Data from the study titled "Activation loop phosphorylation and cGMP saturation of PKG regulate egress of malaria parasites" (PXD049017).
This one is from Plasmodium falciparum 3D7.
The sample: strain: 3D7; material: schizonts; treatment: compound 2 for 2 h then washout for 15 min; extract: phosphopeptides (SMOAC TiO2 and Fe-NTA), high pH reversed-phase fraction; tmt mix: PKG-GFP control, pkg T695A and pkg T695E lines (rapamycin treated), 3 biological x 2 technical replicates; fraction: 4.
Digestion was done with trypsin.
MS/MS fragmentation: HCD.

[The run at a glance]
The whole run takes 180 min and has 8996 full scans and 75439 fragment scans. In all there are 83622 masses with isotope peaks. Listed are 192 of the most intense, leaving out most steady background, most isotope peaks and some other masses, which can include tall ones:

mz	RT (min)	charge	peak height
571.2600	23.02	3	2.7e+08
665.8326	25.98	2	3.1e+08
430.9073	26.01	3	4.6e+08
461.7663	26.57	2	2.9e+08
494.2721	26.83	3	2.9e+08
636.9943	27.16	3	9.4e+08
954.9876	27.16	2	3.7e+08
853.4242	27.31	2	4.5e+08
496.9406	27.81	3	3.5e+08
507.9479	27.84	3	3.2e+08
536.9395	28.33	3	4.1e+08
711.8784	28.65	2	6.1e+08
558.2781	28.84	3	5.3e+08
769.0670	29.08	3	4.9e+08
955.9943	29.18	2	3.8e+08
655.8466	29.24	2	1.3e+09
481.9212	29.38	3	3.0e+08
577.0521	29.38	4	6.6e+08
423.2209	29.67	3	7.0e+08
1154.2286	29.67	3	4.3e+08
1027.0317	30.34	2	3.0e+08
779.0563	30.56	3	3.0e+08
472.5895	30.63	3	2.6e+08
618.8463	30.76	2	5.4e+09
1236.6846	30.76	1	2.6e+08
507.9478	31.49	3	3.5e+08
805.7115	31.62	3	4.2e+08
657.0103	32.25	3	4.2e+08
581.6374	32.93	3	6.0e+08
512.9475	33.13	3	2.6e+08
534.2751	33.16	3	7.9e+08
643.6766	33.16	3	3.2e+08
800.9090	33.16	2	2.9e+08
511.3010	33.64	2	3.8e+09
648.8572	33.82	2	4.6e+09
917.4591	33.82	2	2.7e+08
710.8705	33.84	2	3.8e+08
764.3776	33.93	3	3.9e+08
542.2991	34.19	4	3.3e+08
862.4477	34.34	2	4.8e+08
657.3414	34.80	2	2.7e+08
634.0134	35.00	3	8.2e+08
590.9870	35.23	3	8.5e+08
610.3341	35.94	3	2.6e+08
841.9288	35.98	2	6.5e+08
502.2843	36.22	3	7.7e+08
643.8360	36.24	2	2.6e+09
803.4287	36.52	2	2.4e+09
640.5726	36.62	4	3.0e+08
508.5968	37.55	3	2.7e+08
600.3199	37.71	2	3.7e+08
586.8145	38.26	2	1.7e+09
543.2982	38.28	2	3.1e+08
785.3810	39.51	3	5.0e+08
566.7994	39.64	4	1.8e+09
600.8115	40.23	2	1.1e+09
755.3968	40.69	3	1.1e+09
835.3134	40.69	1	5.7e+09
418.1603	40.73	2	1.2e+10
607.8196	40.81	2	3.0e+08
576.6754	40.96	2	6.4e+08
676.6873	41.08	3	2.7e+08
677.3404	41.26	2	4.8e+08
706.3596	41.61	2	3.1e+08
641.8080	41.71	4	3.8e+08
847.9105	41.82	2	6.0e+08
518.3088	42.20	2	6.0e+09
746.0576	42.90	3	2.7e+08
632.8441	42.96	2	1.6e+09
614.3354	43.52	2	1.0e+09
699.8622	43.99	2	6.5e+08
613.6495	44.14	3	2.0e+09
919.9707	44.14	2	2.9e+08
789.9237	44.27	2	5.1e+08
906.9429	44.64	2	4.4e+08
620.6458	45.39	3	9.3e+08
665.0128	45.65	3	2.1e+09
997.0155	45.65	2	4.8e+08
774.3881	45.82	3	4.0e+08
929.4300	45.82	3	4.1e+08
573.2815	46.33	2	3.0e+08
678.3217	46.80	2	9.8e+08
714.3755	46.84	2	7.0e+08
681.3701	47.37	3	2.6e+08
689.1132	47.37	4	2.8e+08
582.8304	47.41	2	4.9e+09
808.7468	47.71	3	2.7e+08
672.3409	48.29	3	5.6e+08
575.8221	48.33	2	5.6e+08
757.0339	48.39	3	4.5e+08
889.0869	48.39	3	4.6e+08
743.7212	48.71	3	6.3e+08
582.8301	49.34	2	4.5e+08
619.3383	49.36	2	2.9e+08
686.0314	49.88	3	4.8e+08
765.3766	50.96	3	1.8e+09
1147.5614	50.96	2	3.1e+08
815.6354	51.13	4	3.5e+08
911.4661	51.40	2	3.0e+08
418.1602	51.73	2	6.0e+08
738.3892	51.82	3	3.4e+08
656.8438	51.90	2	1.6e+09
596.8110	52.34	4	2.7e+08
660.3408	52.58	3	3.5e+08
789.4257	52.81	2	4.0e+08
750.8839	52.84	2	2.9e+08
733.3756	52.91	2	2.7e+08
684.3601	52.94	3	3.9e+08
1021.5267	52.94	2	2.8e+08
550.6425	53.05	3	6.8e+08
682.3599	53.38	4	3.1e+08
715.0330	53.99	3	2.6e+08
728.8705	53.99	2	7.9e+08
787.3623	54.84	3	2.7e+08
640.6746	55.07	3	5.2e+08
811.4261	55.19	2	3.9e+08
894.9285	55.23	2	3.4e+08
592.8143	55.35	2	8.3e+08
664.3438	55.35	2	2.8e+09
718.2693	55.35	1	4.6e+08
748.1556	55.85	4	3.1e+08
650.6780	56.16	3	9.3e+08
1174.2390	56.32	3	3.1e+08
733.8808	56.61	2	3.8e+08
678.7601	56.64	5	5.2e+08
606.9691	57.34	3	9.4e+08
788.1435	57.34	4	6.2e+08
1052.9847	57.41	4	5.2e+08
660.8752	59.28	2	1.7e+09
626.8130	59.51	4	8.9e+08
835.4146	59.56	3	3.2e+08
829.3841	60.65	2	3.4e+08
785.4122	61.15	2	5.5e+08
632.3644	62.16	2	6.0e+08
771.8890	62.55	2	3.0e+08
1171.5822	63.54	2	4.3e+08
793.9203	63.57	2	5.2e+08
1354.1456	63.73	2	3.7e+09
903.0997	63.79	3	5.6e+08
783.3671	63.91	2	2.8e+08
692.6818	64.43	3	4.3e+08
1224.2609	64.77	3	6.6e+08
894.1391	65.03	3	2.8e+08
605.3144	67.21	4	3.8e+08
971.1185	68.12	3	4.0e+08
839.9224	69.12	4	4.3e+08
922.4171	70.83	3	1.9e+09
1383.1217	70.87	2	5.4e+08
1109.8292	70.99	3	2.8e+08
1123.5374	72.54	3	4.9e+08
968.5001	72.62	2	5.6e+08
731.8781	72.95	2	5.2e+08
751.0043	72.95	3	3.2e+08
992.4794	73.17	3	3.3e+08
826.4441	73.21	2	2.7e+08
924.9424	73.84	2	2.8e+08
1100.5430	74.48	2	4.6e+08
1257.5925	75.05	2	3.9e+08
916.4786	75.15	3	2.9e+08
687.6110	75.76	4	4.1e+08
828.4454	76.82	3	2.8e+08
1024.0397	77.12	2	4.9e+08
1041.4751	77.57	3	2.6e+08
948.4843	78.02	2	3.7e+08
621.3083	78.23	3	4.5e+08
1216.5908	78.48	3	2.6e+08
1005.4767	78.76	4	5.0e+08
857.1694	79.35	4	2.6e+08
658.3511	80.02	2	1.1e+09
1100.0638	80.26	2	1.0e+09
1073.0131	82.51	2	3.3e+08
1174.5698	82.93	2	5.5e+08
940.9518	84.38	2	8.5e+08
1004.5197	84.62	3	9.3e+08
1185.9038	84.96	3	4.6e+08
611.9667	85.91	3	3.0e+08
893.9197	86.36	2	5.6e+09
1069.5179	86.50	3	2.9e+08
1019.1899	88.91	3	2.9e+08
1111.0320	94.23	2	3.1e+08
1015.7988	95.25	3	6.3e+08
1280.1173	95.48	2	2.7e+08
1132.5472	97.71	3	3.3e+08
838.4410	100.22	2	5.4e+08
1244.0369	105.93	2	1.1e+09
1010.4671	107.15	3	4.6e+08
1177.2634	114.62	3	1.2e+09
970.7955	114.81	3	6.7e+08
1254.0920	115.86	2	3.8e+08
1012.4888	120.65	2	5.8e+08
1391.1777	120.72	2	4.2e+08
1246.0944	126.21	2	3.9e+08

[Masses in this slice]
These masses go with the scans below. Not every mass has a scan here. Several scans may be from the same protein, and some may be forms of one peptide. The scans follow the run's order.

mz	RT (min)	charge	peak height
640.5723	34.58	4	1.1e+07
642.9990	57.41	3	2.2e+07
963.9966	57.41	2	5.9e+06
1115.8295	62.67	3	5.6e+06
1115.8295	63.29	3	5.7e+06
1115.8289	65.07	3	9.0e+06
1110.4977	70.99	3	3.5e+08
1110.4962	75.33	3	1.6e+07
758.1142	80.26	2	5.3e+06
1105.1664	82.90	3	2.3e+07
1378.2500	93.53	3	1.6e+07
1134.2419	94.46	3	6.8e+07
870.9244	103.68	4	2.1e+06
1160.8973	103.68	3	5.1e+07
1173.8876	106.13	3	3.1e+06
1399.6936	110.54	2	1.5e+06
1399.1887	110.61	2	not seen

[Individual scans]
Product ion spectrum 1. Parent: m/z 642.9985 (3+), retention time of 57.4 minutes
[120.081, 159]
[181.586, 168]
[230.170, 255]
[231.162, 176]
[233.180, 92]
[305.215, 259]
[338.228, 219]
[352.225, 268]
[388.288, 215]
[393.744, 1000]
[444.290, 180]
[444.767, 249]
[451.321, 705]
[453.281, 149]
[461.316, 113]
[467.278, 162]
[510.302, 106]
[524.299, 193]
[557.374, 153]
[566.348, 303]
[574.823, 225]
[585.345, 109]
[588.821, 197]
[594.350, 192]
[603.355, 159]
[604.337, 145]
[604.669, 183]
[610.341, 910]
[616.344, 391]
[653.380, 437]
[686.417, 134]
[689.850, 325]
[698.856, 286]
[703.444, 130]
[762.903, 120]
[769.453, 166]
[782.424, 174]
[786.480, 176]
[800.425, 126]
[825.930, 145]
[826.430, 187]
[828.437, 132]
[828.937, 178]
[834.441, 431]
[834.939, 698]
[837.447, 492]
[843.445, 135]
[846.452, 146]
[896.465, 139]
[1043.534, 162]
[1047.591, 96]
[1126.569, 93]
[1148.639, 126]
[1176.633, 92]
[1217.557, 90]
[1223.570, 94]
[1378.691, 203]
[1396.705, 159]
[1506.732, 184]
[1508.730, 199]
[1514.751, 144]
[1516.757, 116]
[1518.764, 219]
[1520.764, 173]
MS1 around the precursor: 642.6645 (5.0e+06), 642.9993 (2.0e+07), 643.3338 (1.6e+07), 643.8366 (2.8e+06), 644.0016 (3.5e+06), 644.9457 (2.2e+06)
Putative peptide: [TMTpro]-RLET[Phospho]FNESDK[TMTpro] [99%]
From: Uncharacterized protein (PF3D7_0529400.1, A0A143ZXE1)
Fragment assignments: {"b4-H3PO4²⁺": 393.74, "precursor-H3PO4³⁺": 610.34, "y1": 451.32, "y3": 653.38, "b9-H3PO4²⁺": 689.85, "y2": 566.35, "b3²⁺": 352.23, "cleaved tag": 305.22, "b9-H3PO4": 1378.69, "b7-H3PO4²⁺": 588.82, "b6-H3PO4²⁺": 524.30, "b1²⁺": 231.16, "b4-H3PO4": 786.48, "y4": 782.42, "y6": 1043.53, "b5-H3PO4²⁺": 467.28, "imm(F)": 120.08, "b2-NH3": 557.37, "y5": 896.47, "b3-NH3": 686.42, "b3": 703.44, "b1": 461.32, "b6-H3PO4": 1047.59, "y7-H3PO4": 1126.57, "b7-H3PO4": 1176.63}

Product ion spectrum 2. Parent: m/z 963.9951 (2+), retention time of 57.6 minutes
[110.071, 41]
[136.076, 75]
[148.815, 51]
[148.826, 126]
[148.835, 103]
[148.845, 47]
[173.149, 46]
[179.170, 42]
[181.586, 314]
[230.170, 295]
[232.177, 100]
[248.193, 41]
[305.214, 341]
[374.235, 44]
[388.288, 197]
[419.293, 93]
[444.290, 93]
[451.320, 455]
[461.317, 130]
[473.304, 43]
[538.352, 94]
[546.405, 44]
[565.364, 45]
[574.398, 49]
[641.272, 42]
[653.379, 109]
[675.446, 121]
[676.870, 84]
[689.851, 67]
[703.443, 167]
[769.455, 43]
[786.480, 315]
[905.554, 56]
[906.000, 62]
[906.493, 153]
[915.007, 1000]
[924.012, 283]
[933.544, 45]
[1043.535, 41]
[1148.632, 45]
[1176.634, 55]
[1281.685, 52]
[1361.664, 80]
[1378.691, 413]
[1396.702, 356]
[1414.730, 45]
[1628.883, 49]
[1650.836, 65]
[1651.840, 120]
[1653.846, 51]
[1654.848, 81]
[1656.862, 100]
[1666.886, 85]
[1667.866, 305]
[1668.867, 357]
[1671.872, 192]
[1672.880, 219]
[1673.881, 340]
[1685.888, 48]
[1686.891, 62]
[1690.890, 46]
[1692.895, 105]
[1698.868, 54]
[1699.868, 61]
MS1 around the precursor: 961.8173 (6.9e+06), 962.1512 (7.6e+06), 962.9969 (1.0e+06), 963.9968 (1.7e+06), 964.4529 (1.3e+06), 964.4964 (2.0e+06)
The same neutral mass as scan 1, at another charge and at about the same time. The peaks in common include scan 1's b1, b3, y1, y3 and y6.
Putative peptide: [TMTpro]-RLET[Phospho]FNESDK[TMTpro] [99%]
From: Uncharacterized protein (PF3D7_0529400.1, A0A143ZXE1)
Fragment assignments: {"precursor-H3PO4²⁺": 915.01, "y1": 451.32, "b9-H3PO4": 1378.69, "cleaved tag": 305.21, "b4-H3PO4": 786.48, "b3": 703.44, "b1": 461.32, "a3": 675.45, "y3": 653.38, "b9-H3PO4²⁺": 689.85, "b7-H3PO4": 1176.63, "b2": 574.40, "b5-H3PO4": 933.54, "a2": 546.41, "y6": 1043.54}

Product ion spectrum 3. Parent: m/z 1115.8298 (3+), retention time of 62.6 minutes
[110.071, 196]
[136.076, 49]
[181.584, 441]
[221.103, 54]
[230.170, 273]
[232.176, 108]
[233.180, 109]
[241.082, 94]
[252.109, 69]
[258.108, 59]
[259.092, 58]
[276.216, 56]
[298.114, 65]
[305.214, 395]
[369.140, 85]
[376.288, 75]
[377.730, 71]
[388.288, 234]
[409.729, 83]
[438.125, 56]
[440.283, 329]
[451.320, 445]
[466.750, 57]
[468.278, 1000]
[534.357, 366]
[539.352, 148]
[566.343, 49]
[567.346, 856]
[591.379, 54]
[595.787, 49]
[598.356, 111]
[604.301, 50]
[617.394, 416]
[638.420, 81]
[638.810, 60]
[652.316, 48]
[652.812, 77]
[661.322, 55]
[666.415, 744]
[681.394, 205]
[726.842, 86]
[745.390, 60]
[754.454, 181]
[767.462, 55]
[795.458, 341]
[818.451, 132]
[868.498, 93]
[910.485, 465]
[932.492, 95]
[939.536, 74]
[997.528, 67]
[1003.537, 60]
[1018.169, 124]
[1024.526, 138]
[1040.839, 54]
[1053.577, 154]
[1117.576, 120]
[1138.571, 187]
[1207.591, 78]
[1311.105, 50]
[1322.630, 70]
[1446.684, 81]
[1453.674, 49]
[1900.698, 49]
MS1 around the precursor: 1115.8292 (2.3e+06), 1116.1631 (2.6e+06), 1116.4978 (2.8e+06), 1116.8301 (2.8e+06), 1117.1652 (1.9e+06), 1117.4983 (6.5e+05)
Putative peptide: [TMTpro]-YVVEDNNS[Phospho]NMEEEQVNANHM[Oxidation]M[Oxidation]K[TMTpro] [98%]
From: Uncharacterized protein (PF3D7_0529400.1, A0A143ZXE1)
Fragment assignments: {"b1": 468.28, "b2": 567.35, "b3": 666.42, "b5": 910.49, "y1": 451.32, "cleaved tag": 305.21, "y2-CH4SO": 534.36, "b4": 795.46, "a1": 440.28, "y3-CH4SO": 681.39, "imm(H)": 110.07, "b7": 1138.57, "a2": 539.35, "b6": 1024.53, "y4-CH4SO": 818.45, "y7-CH4SO": 1117.58, "y2": 598.36, "y5-CH4SO": 932.49, "internal EE-H2O": 241.08, "a3": 638.42, "b8-H3PO4": 1207.59, "internal NH": 252.11, "y6-CH4SO": 1003.54, "y3": 745.39, "internal EQ": 258.11, "internal EE": 259.09, "a4": 767.46, "imm(Y)": 136.08}

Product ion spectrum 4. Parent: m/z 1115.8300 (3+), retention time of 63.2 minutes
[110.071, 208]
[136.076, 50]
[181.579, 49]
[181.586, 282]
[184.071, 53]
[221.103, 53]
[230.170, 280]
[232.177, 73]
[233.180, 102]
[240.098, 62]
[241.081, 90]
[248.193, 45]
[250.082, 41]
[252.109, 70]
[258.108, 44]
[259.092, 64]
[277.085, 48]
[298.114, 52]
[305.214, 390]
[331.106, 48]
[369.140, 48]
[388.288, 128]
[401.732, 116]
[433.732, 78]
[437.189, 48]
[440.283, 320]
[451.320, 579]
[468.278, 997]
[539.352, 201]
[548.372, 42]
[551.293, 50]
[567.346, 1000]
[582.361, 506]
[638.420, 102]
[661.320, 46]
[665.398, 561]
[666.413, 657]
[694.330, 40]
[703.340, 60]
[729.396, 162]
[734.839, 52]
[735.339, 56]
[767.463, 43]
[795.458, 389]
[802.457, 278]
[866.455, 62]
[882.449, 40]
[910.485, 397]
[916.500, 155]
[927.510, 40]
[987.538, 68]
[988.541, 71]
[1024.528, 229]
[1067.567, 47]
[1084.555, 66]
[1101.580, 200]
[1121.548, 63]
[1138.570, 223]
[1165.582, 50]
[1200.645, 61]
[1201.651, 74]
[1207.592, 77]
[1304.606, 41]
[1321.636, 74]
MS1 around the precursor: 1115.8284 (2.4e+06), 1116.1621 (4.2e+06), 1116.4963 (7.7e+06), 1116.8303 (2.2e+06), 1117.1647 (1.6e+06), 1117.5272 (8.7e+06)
The same precursor as scan 3. A modification may sit on another residue here, which would move the fragments between the two sites. Shared peaks include scan 3's b1, b2, b3, b4, b5, b6, b7 and y1.
Putative peptide: [TMTpro]-YVVEDNNS[Phospho]NM[Oxidation]EEEQVNANHM[Oxidation]MK[TMTpro] [98%]
From: Uncharacterized protein (PF3D7_0529400.1, A0A143ZXE1)
Fragment assignments: {"b2": 567.35, "b1": 468.28, "b3": 666.41, "y1": 451.32, "y3-CH4SO": 665.40, "y2": 582.36, "b5": 910.49, "cleaved tag": 305.21, "b4": 795.46, "a1": 440.28, "y4-CH4SO": 802.46, "b6": 1024.53, "b7": 1138.57, "imm(H)": 110.07, "a2": 539.35, "y7-CH4SO": 1101.58, "y3": 729.40, "y5-CH4SO": 916.50, "y4-CH4SO²⁺": 401.73, "a3": 638.42, "internal EE-H2O": 241.08, "y4²⁺": 433.73, "b8-H3PO4": 1207.59, "b9-H3PO4": 1321.64, "y8-CH4SO 13C": 1201.65, "y6-CH4SO 13C": 988.54, "internal NH": 252.11, "y6-CH4SO": 987.54, "internal EE": 259.09, "b7-NH3": 1121.55, "internal EQ-H2O": 240.10, "y4": 866.46, "y8-CH4SO": 1200.65, "imm(Y)": 136.08, "y7": 1165.58, "internal NANH": 437.19, "internal M[Oxidation]E": 277.09, "internal EQ": 258.11, "a4": 767.46}

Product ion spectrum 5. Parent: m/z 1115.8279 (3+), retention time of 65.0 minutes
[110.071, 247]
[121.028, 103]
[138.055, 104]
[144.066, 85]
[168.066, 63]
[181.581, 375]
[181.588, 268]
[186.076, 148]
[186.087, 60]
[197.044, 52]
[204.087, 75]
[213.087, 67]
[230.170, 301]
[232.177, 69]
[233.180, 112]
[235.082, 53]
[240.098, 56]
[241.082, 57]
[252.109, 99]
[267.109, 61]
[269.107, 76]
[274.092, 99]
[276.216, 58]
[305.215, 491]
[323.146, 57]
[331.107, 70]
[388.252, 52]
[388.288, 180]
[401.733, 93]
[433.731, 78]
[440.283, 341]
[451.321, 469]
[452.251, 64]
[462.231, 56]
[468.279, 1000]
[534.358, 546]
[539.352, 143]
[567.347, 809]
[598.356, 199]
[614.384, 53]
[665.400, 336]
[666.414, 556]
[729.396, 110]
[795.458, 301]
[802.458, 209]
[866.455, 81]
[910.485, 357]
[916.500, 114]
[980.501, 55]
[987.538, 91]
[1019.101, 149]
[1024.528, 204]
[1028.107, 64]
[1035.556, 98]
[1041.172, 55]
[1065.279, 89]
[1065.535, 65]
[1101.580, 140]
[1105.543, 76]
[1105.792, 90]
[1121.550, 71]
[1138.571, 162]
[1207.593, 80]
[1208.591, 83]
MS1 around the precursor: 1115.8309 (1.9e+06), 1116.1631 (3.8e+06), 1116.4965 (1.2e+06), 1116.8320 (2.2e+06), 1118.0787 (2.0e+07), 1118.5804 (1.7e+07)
Same precursor as scan 3, but 2 min later. A modification may sit on another residue here, which would move the fragments between the two sites. Recurring here: scan 3's b2, b3, b4, b5, b6, b7, y1 and y2.
Putative peptide: [TMTpro]-YVVEDNNS[Phospho]NM[Oxidation]EEEQVNANHMM[Oxidation]K[TMTpro] [98%]
From: Uncharacterized protein (PF3D7_0529400.1, A0A143ZXE1)
Fragment assignments: {"b1": 468.28, "b2": 567.35, "b3": 666.41, "y2-CH4SO": 534.36, "cleaved tag": 305.22, "y1": 451.32, "b5": 910.49, "a1": 440.28, "y3-CH4SO": 665.40, "b4": 795.46, "imm(H)": 110.07, "y4-CH4SO": 802.46, "b6": 1024.53, "y2": 598.36, "b7": 1138.57, "a2": 539.35, "y7-CH4SO": 1101.58, "y5-CH4SO": 916.50, "y3": 729.40, "internal NH": 252.11, "y4-CH4SO²⁺": 401.73, "y6-CH4SO": 987.54, "b8-H3PO4 13C": 1208.59, "y4": 866.46, "b8-H3PO4": 1207.59, "y4²⁺": 433.73, "internal HM": 269.11, "b7-NH3": 1121.55, "internal NA": 186.09, "internal ANH": 323.15, "y5": 980.50}

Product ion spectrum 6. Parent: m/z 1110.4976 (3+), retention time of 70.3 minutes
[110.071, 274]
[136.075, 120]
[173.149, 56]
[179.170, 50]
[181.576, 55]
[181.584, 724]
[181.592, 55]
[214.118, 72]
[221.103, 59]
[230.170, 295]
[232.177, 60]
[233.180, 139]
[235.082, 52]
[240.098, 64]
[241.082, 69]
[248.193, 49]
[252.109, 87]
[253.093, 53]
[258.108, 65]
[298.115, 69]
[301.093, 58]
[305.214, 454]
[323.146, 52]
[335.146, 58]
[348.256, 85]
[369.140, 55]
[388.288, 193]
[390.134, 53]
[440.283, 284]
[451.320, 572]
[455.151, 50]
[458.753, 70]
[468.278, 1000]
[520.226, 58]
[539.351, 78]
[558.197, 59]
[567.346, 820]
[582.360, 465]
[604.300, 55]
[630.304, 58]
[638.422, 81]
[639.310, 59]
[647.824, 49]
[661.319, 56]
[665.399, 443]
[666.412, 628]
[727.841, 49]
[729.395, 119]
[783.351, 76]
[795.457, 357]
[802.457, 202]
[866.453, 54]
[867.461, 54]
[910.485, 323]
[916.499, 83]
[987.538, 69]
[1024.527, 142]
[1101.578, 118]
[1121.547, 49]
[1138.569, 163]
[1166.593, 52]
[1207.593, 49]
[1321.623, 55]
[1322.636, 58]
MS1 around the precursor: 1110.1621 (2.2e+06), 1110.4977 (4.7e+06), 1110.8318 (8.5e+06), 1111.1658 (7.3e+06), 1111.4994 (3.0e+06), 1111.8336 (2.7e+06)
Against scan 5, the neutral mass is about 15.99 Da lighter. Recurring here: that scan's b3, b4, b5, b6, b7, y1, y3 and y4. Shifted by that mass: that scan's y2 to 582.36.
Putative peptide: [TMTpro]-YVVEDNNS[Phospho]NMEEEQVNANHM[Oxidation]MK[TMTpro] [98%]
From: Uncharacterized protein (PF3D7_0529400.1, A0A143ZXE1)
Fragment assignments: {"b1": 468.28, "b2": 567.35, "b3": 666.41, "y1": 451.32, "y2": 582.36, "cleaved tag": 305.21, "y3-CH4SO": 665.40, "b4": 795.46, "b5": 910.49, "a1": 440.28, "imm(H)": 110.07, "y4-CH4SO": 802.46, "b7": 1138.57, "b6": 1024.53, "imm(Y)": 136.08, "y3": 729.40, "y7-CH4SO": 1101.58, "internal NH": 252.11, "y5-CH4SO": 916.50, "a3": 638.42, "a2": 539.35, "internal VN": 214.12, "y6-CH4SO": 987.54, "internal EQ": 258.11, "internal EQ-H2O": 240.10, "b9-H3PO4 13C": 1322.64, "b9-H3PO4": 1321.62, "y4 13C": 867.46, "y4": 866.45, "internal MEE": 390.13, "internal ANH": 323.15, "b7-NH3": 1121.55, "b8-H3PO4": 1207.59}

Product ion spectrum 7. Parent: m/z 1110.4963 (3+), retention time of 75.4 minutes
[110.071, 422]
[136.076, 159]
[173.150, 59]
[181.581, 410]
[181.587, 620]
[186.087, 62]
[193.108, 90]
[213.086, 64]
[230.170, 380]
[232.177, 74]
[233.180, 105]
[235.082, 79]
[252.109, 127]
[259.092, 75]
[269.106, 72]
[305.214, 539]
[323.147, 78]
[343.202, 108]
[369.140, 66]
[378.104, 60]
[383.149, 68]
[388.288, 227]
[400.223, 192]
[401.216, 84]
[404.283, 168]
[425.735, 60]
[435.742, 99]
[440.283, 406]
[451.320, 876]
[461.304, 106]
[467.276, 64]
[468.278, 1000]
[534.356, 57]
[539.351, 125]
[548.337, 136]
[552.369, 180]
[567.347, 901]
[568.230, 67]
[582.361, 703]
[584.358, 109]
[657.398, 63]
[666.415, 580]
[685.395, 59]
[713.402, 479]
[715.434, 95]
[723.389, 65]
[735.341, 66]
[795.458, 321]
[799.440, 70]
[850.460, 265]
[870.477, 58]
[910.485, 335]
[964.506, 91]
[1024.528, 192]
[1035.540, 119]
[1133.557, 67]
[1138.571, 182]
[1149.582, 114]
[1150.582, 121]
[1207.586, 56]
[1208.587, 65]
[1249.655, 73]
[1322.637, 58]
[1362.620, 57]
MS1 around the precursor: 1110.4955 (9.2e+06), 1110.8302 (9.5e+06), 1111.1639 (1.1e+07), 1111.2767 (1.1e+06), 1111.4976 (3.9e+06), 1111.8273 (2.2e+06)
Same precursor as scan 6, but 5 min later. A modification may sit on another residue here, which would move the fragments between the two sites. Recurring here: scan 6's b2, b3, b4, b5, b6, b7, y1 and y2.
Putative peptide: [TMTpro]-YVVEDNNS[Phospho]NM[Oxidation]EEEQVNANHMMK[TMTpro] [99%]
From: Uncharacterized protein (PF3D7_0529400.1, A0A143ZXE1)
Fragment assignments: {"b1": 468.28, "b2": 567.35, "y1": 451.32, "y2": 582.36, "b3": 666.42, "cleaved tag": 305.21, "y3": 713.40, "imm(H)": 110.07, "a1": 440.28, "b5": 910.49, "b4": 795.46, "y4": 850.46, "b6": 1024.53, "b7": 1138.57, "imm(Y)": 136.08, "internal NH": 252.11, "a2": 539.35, "y7 13C": 1150.58, "y6": 1035.54, "y7": 1149.58, "y5": 964.51, "internal ANH": 323.15, "internal EE": 259.09, "internal HM": 269.11, "internal NHM": 383.15, "b8-H3PO4 13C": 1208.59, "internal NA": 186.09, "y4²⁺": 425.74, "b8-H3PO4": 1207.59}

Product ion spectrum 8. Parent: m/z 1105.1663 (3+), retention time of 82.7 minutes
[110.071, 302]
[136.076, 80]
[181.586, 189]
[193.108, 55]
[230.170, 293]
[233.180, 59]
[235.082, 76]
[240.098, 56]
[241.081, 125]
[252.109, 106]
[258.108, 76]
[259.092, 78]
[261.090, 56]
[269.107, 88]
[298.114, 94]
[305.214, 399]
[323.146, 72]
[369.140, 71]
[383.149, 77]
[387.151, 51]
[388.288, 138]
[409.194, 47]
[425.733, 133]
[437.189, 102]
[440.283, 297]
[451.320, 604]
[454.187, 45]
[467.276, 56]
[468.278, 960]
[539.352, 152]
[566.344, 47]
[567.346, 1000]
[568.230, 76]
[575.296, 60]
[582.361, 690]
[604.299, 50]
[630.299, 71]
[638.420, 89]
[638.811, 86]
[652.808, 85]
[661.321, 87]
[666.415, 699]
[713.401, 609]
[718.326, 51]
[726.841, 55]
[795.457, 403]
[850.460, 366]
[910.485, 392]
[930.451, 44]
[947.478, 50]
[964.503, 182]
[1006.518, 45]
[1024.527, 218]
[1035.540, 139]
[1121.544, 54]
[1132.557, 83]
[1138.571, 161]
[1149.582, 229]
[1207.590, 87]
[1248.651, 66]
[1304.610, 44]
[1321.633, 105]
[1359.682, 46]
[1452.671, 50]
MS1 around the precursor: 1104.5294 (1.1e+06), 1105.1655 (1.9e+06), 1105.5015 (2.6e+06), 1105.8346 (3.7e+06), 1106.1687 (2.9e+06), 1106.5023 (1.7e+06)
Compared with scan 7, the neutral mass is about 15.99 Da lighter. The peaks in common include scan 7's y1, y2, y3, y4, y4²⁺, y5, y6 and y7.
Putative peptide: [TMTpro]-YVVEDNNS[Phospho]NMEEEQVNANHMMK[TMTpro] [99%]
From: Uncharacterized protein (PF3D7_0529400.1, A0A143ZXE1)
Fragment assignments: {"b2": 567.35, "b1": 468.28, "b3": 666.42, "y2": 582.36, "y3": 713.40, "y1": 451.32, "b4": 795.46, "cleaved tag": 305.21, "b5": 910.49, "y4": 850.46, "imm(H)": 110.07, "a1": 440.28, "y7": 1149.58, "b6": 1024.53, "y5": 964.50, "b7": 1138.57, "a2": 539.35, "y6": 1035.54, "y4²⁺": 425.73, "internal EE-H2O": 241.08, "internal NH": 252.11, "b9-H3PO4": 1321.63, "internal NANH": 437.19, "a3": 638.42, "internal HM": 269.11, "b8-H3PO4": 1207.59, "y7-NH3": 1132.56, "imm(Y)": 136.08, "internal EE": 259.09, "internal NHM": 383.15, "internal EQ": 258.11, "internal ANH": 323.15, "internal EEQ-H2O": 369.14, "y8": 1248.65, "y7²⁺": 575.30, "internal ME": 261.09, "internal EQ-H2O": 240.10, "b7-NH3": 1121.54, "internal EEQ": 387.15, "b10-H3PO4": 1452.67, "y5-NH3": 947.48, "y9-NH3": 1359.68, "b6-H2O": 1006.52, "internal ANHM": 454.19}

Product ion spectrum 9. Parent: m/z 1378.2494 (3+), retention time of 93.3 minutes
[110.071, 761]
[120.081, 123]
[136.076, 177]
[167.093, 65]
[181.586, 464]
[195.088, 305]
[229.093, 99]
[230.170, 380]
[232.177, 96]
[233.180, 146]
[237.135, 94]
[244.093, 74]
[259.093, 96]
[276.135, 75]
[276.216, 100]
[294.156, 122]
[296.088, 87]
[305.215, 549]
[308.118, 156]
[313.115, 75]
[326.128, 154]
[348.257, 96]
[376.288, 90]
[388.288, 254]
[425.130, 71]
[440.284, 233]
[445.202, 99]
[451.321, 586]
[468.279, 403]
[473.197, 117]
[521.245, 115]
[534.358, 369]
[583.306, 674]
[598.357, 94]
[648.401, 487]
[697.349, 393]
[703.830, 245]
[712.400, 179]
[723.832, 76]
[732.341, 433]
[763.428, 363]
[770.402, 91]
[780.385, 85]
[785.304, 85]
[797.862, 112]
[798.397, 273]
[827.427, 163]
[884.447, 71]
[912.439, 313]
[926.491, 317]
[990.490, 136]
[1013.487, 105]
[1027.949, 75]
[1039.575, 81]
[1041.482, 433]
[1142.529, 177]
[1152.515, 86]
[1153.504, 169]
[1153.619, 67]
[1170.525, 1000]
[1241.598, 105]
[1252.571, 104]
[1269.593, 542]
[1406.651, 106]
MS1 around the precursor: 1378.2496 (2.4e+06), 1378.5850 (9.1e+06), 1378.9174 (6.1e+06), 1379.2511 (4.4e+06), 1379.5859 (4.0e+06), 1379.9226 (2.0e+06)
Putative peptide: [TMTpro]-YDNTNEEVHGMFQS[Phospho]DEEYDNNNLYDNM[Oxidation]K[TMTpro] [75%] / [TMTpro]-YDNTNEEVHGMFQSDEEY[Phospho]DNNNLYDNM[Oxidation]K[TMTpro] [25%]
These differ only in where the modification sits.
From: Uncharacterized protein (PF3D7_0529400.1, A0A143ZXE1)
Fragment assignments, taking the likeliest candidate: {"b7": 1170.53, "imm(H)": 110.07, "b2": 583.31, "y1": 451.32, "cleaved tag": 305.22, "b8": 1269.59, "y3-CH4SO": 648.40, "b10²⁺": 732.34, "b6": 1041.48, "b1": 468.28, "b3": 697.35, "y2-CH4SO": 534.36, "y4-CH4SO": 763.43, "y5-CH4SO": 926.49, "b5": 912.44, "internal HG": 195.09, "b4": 798.40, "b9²⁺": 703.83, "a1": 440.28, "y3": 712.40, "imm(Y)": 136.08, "a7": 1142.53, "b7-NH3": 1153.50, "y4": 827.43, "internal HGM": 326.13, "y5": 990.49, "imm(F)": 120.08, "internal VHG": 294.16, "internal HGMF": 473.20, "b11²⁺": 797.86, "b9": 1406.65, "a8": 1241.60, "a6": 1013.49, "b8-NH3": 1252.57, "internal NN": 229.09, "internal EE": 259.09, "y2": 598.36, "internal VH": 237.14, "a4": 770.40, "b7-H2O": 1152.52, "b4-H2O": 780.39, "y6-CH4SO": 1039.58, "b10-NH3²⁺": 723.83, "internal FQ": 276.14, "internal NE": 244.09, "a5": 884.45, "y7-CH4SO": 1153.62, "internal HG-CO": 167.09}

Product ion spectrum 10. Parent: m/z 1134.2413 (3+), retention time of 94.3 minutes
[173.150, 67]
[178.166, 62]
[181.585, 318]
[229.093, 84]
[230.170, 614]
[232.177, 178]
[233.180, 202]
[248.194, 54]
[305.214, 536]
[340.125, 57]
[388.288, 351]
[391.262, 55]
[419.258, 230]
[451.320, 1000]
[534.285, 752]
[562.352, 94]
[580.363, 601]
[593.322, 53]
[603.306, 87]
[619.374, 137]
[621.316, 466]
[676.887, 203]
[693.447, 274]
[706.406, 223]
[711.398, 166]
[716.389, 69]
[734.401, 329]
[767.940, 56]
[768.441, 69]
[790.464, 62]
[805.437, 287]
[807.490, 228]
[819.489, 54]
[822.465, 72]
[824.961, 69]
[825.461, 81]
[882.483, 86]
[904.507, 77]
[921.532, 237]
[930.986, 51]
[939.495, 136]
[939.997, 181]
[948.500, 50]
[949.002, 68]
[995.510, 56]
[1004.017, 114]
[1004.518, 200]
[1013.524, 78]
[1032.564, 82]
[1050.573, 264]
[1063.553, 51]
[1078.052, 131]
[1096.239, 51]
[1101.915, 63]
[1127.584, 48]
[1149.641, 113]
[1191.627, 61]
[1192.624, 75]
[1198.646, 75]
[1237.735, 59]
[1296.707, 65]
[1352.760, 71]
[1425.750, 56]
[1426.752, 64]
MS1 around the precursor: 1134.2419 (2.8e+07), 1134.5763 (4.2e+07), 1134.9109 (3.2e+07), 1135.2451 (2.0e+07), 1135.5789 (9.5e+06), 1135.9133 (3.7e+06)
Putative peptide: [TMTpro]-NDSIAK[TMTpro]DS[Phospho]LNNDEFVENNLEK[TMTpro] [99%]
From: Uncharacterized protein (PF3D7_0529400.1, A0A143ZXE1)
Fragment assignments: {"y1": 451.32, "b2": 534.29, "y2": 580.36, "cleaved tag": 305.21, "b3": 621.32, "b4": 734.40, "b5": 805.44, "y3": 693.45, "y6": 1050.57, "y5": 921.53, "b1": 419.26, "y4": 807.49, "a4": 706.41, "b7²⁺": 676.89, "b13-H3PO4²⁺ 13C": 1004.52, "b12-H3PO4²⁺ 13C": 940.00, "b8-H3PO4²⁺": 711.40, "b6²⁺": 619.37, "b12-H3PO4²⁺": 939.50, "b13-H3PO4²⁺": 1004.02, "y7": 1149.64, "y2-H2O": 562.35, "b3-H2O": 603.31, "internal NN": 229.09, "y6-H2O": 1032.56, "b10-H3PO4²⁺ 13C": 825.46, "y5-NH3": 904.51, "b7": 1352.76, "b9-H3PO4²⁺ 13C": 768.44, "b10-H3PO4²⁺": 824.96, "b4-H2O": 716.39, "y8": 1296.71, "y9 13C": 1426.75, "y4-NH3": 790.46, "b6": 1237.74, "y9": 1425.75, "b9-H3PO4²⁺": 767.94, "a1": 391.26, "a3": 593.32}

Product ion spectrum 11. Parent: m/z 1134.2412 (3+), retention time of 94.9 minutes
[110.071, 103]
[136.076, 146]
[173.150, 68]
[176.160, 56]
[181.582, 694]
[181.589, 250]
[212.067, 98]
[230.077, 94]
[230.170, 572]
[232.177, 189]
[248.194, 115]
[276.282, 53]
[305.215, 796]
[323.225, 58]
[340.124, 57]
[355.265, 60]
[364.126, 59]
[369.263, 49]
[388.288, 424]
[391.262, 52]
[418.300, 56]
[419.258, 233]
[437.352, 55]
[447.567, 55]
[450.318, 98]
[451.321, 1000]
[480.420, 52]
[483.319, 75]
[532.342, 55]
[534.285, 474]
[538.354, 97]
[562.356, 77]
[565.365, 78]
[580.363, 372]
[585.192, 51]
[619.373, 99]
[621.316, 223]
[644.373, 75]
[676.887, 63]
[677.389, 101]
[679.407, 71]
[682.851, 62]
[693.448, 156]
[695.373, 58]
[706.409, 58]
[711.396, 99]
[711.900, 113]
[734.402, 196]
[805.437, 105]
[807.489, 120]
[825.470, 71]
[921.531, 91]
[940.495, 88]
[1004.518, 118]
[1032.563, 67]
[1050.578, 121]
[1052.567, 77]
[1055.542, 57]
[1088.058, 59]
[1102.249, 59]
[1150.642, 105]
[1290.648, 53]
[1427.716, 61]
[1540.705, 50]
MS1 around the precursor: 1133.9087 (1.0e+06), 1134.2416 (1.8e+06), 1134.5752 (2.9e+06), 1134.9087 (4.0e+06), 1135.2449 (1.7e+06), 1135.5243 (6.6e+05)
Same precursor as scan 10. Shared peaks include scan 10's b6²⁺, b7²⁺, y1, y2, y3, y4, y5 and y6.
Putative peptide: [TMTpro]-NDSIAK[TMTpro]DS[Phospho]LNNDEFVENNLEK[TMTpro] [99%]
From: Uncharacterized protein (PF3D7_0529400.1, A0A143ZXE1)
Fragment assignments: {"y1": 451.32, "cleaved tag": 305.22, "b2": 534.29, "y2": 580.36, "b1": 419.26, "b3": 621.32, "b4": 734.40, "y3": 693.45, "y6": 1050.58, "y4": 807.49, "b8-H3PO4²⁺ 13C": 711.90, "b5": 805.44, "b7²⁺ 13C": 677.39, "b6²⁺": 619.37, "b8-H3PO4²⁺": 711.40, "y5": 921.53, "y2-H2O": 562.36, "y6-H2O": 1032.56, "b7²⁺": 676.89, "a4": 706.41, "a1": 391.26}

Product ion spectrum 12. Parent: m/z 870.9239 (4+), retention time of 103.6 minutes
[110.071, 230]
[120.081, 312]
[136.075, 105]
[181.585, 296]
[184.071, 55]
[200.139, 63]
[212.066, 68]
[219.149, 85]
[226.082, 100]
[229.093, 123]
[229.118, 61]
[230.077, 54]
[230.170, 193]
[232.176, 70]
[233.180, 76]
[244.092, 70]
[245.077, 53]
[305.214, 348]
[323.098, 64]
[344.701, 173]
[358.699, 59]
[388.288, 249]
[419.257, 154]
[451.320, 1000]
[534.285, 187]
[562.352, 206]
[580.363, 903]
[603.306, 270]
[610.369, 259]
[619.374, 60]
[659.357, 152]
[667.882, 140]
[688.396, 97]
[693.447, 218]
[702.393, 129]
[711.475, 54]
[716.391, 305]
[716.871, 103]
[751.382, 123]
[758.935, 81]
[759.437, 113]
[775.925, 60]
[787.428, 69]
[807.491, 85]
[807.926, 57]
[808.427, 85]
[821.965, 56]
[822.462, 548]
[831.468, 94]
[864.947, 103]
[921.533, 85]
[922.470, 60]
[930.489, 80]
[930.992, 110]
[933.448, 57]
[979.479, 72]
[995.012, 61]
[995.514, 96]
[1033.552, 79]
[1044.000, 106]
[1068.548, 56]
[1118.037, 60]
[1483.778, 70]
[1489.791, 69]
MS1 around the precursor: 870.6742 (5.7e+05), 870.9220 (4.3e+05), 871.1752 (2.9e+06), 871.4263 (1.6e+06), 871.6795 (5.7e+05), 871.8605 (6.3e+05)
Against scan 10, the neutral mass is about 79.96 Da heavier. Shared peaks include scan 10's b1, b2, y1, y2, y3, y4 and y5. Moved by the same mass, divided by the ion's charge: scan 10's b6²⁺ to 659.36, b7²⁺ to 716.87.
Putative peptide: [TMTpro]-NDS[Phospho]IAK[TMTpro]DS[Phospho]LNNDEFVENNLEK[TMTpro] [99%]
From: Uncharacterized protein (PF3D7_0529400.1, A0A143ZXE1)
Fragment assignments: {"y1": 451.32, "y2": 580.36, "cleaved tag": 305.21, "imm(F)": 120.08, "b4-H3PO4": 716.39, "b3-H3PO4": 603.31, "b6-H3PO4²⁺": 610.37, "y3": 693.45, "y2-H2O": 562.35, "b2": 534.29, "b1": 419.26, "b6²⁺": 659.36, "b7-H3PO4²⁺": 667.88, "internal NN": 229.09, "b8-H3PO4²⁺": 751.38, "b13-H3PO4²⁺": 1044.00, "b7²⁺": 716.87, "b10-H3PO4²⁺": 864.95, "internal EN-H2O": 226.08, "y5": 921.53, "y4": 807.49, "b9-H3PO4²⁺ 13C": 808.43, "y6-NH3": 1033.55, "b12-H3PO4²⁺": 979.48, "internal EN": 244.09, "b5-H3PO4": 787.43, "internal VE": 229.12, "internal AK[TMTpro]D": 619.37, "b9-H3PO4²⁺": 807.93, "internal ND": 230.08, "internal DE": 245.08}

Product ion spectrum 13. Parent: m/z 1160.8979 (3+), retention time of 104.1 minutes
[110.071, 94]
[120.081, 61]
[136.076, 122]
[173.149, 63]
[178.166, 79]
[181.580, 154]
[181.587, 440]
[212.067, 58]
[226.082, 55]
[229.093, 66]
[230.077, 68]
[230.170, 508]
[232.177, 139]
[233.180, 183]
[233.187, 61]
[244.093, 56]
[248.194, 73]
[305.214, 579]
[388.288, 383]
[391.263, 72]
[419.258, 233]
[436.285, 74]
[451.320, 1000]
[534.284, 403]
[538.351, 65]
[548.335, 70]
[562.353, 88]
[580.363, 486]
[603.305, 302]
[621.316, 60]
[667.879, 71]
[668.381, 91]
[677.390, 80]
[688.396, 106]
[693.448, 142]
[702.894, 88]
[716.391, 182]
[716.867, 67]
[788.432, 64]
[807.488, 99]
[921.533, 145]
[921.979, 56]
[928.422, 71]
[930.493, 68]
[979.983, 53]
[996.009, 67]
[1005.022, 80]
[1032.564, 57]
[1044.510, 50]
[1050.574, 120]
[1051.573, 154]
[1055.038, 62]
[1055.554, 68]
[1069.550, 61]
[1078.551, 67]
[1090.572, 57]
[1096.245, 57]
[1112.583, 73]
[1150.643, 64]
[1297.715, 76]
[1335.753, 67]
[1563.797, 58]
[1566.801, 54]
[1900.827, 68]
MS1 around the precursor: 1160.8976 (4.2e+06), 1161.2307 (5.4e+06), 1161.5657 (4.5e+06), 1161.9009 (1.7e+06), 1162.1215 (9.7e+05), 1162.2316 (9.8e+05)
The same neutral mass as scan 12, at another charge. The peaks in common include scan 12's b1, b2, b7²⁺, y1, y2, y3, y4 and y5.
Putative peptide: [TMTpro]-NDS[Phospho]IAK[TMTpro]DS[Phospho]LNNDEFVENNLEK[TMTpro] [99%]
From: Uncharacterized protein (PF3D7_0529400.1, A0A143ZXE1)
Fragment assignments: {"y1": 451.32, "cleaved tag": 305.21, "y2": 580.36, "b2": 534.28, "b3-H3PO4": 603.31, "b1": 419.26, "b4-H3PO4": 716.39, "y6 13C": 1051.57, "y5": 921.53, "y3": 693.45, "y6": 1050.57, "y4": 807.49, "b7-H3PO4²⁺ 13C": 668.38, "y2-H2O": 562.35, "a1": 391.26, "b7-H3PO4²⁺": 667.88, "internal K[TMTpro]D": 548.34, "internal ND": 230.08, "b7²⁺": 716.87, "internal NN": 229.09, "imm(F)": 120.08, "y6-H2O": 1032.56, "internal EN": 244.09, "internal EN-H2O": 226.08}

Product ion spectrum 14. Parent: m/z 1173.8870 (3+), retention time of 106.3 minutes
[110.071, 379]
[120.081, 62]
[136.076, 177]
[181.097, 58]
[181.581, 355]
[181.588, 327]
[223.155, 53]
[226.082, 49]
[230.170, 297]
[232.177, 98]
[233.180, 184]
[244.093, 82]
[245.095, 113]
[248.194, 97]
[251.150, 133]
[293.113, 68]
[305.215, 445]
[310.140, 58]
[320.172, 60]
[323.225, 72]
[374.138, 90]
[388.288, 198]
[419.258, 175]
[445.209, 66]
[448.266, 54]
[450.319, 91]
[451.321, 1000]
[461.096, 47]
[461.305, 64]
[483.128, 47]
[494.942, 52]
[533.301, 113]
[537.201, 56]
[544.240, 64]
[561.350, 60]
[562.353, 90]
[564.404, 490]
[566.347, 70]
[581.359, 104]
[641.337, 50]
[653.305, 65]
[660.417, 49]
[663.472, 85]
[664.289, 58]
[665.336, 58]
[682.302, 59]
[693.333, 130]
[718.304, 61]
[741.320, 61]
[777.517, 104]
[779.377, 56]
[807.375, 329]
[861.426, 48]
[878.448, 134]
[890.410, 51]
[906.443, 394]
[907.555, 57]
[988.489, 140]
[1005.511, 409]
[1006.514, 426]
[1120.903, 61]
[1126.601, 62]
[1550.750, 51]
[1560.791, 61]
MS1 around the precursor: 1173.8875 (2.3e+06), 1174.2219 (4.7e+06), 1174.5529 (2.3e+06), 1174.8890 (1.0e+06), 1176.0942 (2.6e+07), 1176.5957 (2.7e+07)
Putative peptide: [TMTpro]-NNC[Carbamidomethyl]NVVPM[Oxidation]EYAHLS[Phospho]EYEYENVIK[TMTpro] [35%] / [TMTpro]-NNC[Carbamidomethyl]NVVPM[Oxidation]EYAHLSEY[Phospho]EYENVIK[TMTpro] [25%] / [TMTpro]-NNC[Carbamidomethyl]NVVPM[Oxidation]EYAHLSEYEY[Phospho]ENVIK[TMTpro] [20%] / [TMTpro]-NNC[Carbamidomethyl]NVVPM[Oxidation]EY[Phospho]AHLSEYEYENVIK[TMTpro] [15%]
These differ only in where the modification sits.
From: Uncharacterized protein (PF3D7_0529400.1, A0A143ZXE1)
Fragment assignments, taking the likeliest candidate: {"y1": 451.32, "y2": 564.40, "cleaved tag": 305.22, "b6 13C": 1006.51, "b6": 1005.51, "b5": 906.44, "imm(H)": 110.07, "b4": 807.38, "imm(Y)": 136.08, "b1": 419.26, "b6-NH3": 988.49, "a5": 878.45, "internal HL": 251.15, "b3": 693.33, "internal PM[Oxidation]": 245.10, "b2": 533.30, "y4": 777.52, "internal PM[Oxidation]E": 374.14, "y3": 663.47, "internal EN": 244.09, "internal EY": 293.11, "a3": 665.34, "internal PM[Oxidation]EY": 537.20, "a4": 779.38, "internal HL-CO": 223.16, "internal EN-H2O": 226.08}

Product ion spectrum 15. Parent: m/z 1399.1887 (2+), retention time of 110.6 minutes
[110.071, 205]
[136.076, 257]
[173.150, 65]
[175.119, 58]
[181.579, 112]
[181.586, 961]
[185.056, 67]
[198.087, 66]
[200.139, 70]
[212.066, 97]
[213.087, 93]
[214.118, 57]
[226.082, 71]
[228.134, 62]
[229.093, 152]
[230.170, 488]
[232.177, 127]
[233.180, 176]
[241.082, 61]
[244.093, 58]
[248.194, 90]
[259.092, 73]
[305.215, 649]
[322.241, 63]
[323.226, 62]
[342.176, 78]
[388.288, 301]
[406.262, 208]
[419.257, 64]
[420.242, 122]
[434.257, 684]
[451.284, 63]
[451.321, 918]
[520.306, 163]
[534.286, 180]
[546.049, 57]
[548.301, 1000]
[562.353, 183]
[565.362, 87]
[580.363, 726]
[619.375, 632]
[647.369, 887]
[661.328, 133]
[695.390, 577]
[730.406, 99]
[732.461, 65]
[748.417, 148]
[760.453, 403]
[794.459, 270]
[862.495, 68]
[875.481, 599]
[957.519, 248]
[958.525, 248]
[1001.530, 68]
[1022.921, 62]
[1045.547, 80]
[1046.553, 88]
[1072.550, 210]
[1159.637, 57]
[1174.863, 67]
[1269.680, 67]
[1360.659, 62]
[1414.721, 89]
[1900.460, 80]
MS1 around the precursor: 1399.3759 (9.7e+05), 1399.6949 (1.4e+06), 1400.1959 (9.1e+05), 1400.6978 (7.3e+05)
Putative peptide: [TMTpro]-ENVIDTS[Phospho]LQNNIDYVDEK[TMTpro] [65%] / [TMTpro]-ENVIDT[Phospho]SLQNNIDYVDEK[TMTpro] [35%]
These differ only in where the modification sits.
From: Uncharacterized protein (PF3D7_0529400.1, A0A143ZXE1)
Fragment assignments, taking the likeliest candidate: {"b2": 548.30, "y1": 451.32, "b3": 647.37, "y2": 580.36, "b1": 434.26, "cleaved tag": 305.22, "a3": 619.38, "b5": 875.48, "y3": 695.39, "b4": 760.45, "y4": 794.46, "imm(Y)": 136.08, "b6-H2O": 958.53, "y5": 957.52, "y6": 1072.55, "a1": 406.26, "y2-H2O": 562.35, "a2": 520.31, "internal NN": 229.09, "b7-H3PO4 13C": 1046.55, "b7-H3PO4": 1045.55, "internal NNI": 342.18, "internal NI-CO": 200.14, "a4": 732.46, "internal NI": 228.13, "internal NV": 214.12}

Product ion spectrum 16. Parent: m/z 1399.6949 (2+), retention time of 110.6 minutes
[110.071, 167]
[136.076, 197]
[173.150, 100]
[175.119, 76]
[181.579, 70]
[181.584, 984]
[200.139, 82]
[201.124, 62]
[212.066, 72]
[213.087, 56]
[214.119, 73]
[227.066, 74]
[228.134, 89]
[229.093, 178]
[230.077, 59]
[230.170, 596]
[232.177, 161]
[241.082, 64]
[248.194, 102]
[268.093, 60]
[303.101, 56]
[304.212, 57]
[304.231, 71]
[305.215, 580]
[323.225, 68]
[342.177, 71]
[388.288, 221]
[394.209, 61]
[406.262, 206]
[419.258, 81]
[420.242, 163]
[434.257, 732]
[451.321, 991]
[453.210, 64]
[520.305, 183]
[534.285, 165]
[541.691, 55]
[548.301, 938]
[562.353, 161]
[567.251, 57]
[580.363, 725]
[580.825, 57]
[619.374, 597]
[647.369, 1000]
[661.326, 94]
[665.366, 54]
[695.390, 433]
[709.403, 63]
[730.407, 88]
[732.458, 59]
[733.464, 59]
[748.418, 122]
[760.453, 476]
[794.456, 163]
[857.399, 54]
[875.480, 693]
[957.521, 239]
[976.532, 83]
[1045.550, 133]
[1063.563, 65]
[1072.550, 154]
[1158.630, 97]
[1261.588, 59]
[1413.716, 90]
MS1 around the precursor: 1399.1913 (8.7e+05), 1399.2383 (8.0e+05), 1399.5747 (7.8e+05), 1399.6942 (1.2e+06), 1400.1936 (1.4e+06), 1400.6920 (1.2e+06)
Putative peptide: [TMTpro]-ENVIDTS[Phospho]LQNNIDYVDEK[TMTpro] via the M+1 peak [95%]
From: Uncharacterized protein (PF3D7_0529400.1, A0A143ZXE1)
Fragment assignments: {"b3": 647.37, "y1": 451.32, "b2": 548.30, "b1": 434.26, "y2": 580.36, "b5": 875.48, "a3": 619.37, "cleaved tag": 305.22, "b4": 760.45, "y3": 695.39, "y5": 957.52, "a1": 406.26, "imm(Y)": 136.08, "a2": 520.31, "internal NN": 229.09, "y4": 794.46, "y2-H2O": 562.35, "y6": 1072.55, "b7-H3PO4": 1045.55, "b8-H3PO4": 1158.63, "y9": 1413.72, "internal NI": 228.13, "b6": 976.53, "internal NI-CO": 200.14, "internal NV": 214.12, "internal NNI": 342.18, "a4 13C": 733.46, "a4": 732.46}

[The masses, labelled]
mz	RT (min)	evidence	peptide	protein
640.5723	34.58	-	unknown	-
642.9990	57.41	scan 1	[TMTpro]-RLET[Phospho]FNESDK[TMTpro]	Uncharacterized protein (A0A143ZXE1)
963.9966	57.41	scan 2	[TMTpro]-RLET[Phospho]FNESDK[TMTpro]	Uncharacterized protein (A0A143ZXE1)
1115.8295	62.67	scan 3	[TMTpro]-YVVEDNNS[Phospho]NMEEEQVNANHM[Oxidation]M[Oxidation]K[TMTpro]	Uncharacterized protein (A0A143ZXE1)
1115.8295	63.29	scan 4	[TMTpro]-YVVEDNNS[Phospho]NM[Oxidation]EEEQVNANHM[Oxidation]MK[TMTpro]	Uncharacterized protein (A0A143ZXE1)
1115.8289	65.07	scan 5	[TMTpro]-YVVEDNNS[Phospho]NM[Oxidation]EEEQVNANHMM[Oxidation]K[TMTpro]	Uncharacterized protein (A0A143ZXE1)
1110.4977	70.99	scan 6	[TMTpro]-YVVEDNNS[Phospho]NMEEEQVNANHM[Oxidation]MK[TMTpro]	Uncharacterized protein (A0A143ZXE1)
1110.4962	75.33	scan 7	[TMTpro]-YVVEDNNS[Phospho]NM[Oxidation]EEEQVNANHMMK[TMTpro]	Uncharacterized protein (A0A143ZXE1)
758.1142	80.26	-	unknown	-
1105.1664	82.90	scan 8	[TMTpro]-YVVEDNNS[Phospho]NMEEEQVNANHMMK[TMTpro]	Uncharacterized protein (A0A143ZXE1)
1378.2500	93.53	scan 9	[TMTpro]-YDNTNEEVHGMFQS[Phospho]DEEYDNNNLYDNM[Oxidation]K[TMTpro] (site uncertain)	Uncharacterized protein (A0A143ZXE1)
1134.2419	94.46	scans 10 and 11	[TMTpro]-NDSIAK[TMTpro]DS[Phospho]LNNDEFVENNLEK[TMTpro]	Uncharacterized protein (A0A143ZXE1)
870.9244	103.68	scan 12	[TMTpro]-NDS[Phospho]IAK[TMTpro]DS[Phospho]LNNDEFVENNLEK[TMTpro]	Uncharacterized protein (A0A143ZXE1)
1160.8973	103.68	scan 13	[TMTpro]-NDS[Phospho]IAK[TMTpro]DS[Phospho]LNNDEFVENNLEK[TMTpro]	Uncharacterized protein (A0A143ZXE1)
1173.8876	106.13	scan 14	[TMTpro]-NNC[Carbamidomethyl]NVVPM[Oxidation]EYAHLS[Phospho]EYEYENVIK[TMTpro] (site uncertain)	Uncharacterized protein (A0A143ZXE1)
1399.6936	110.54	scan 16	[TMTpro]-ENVIDTS[Phospho]LQNNIDYVDEK[TMTpro] via the M+1 peak	Uncharacterized protein (A0A143ZXE1)
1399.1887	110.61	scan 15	[TMTpro]-ENVIDTS[Phospho]LQNNIDYVDEK[TMTpro] (site uncertain)	Uncharacterized protein (A0A143ZXE1)

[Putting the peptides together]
- Scans 1, 2, 3, 4, 5, 6, 7, 8, 9, 10, 11, 12, 13, 14, 15 and 16: 6 peptides of Uncharacterized protein (PF3D7_0529400.1, A0A143ZXE1). These scans cover residues 141-150, 354-374, 417-438, 515-532, 601-623 and 777-804 of its 1582 residues.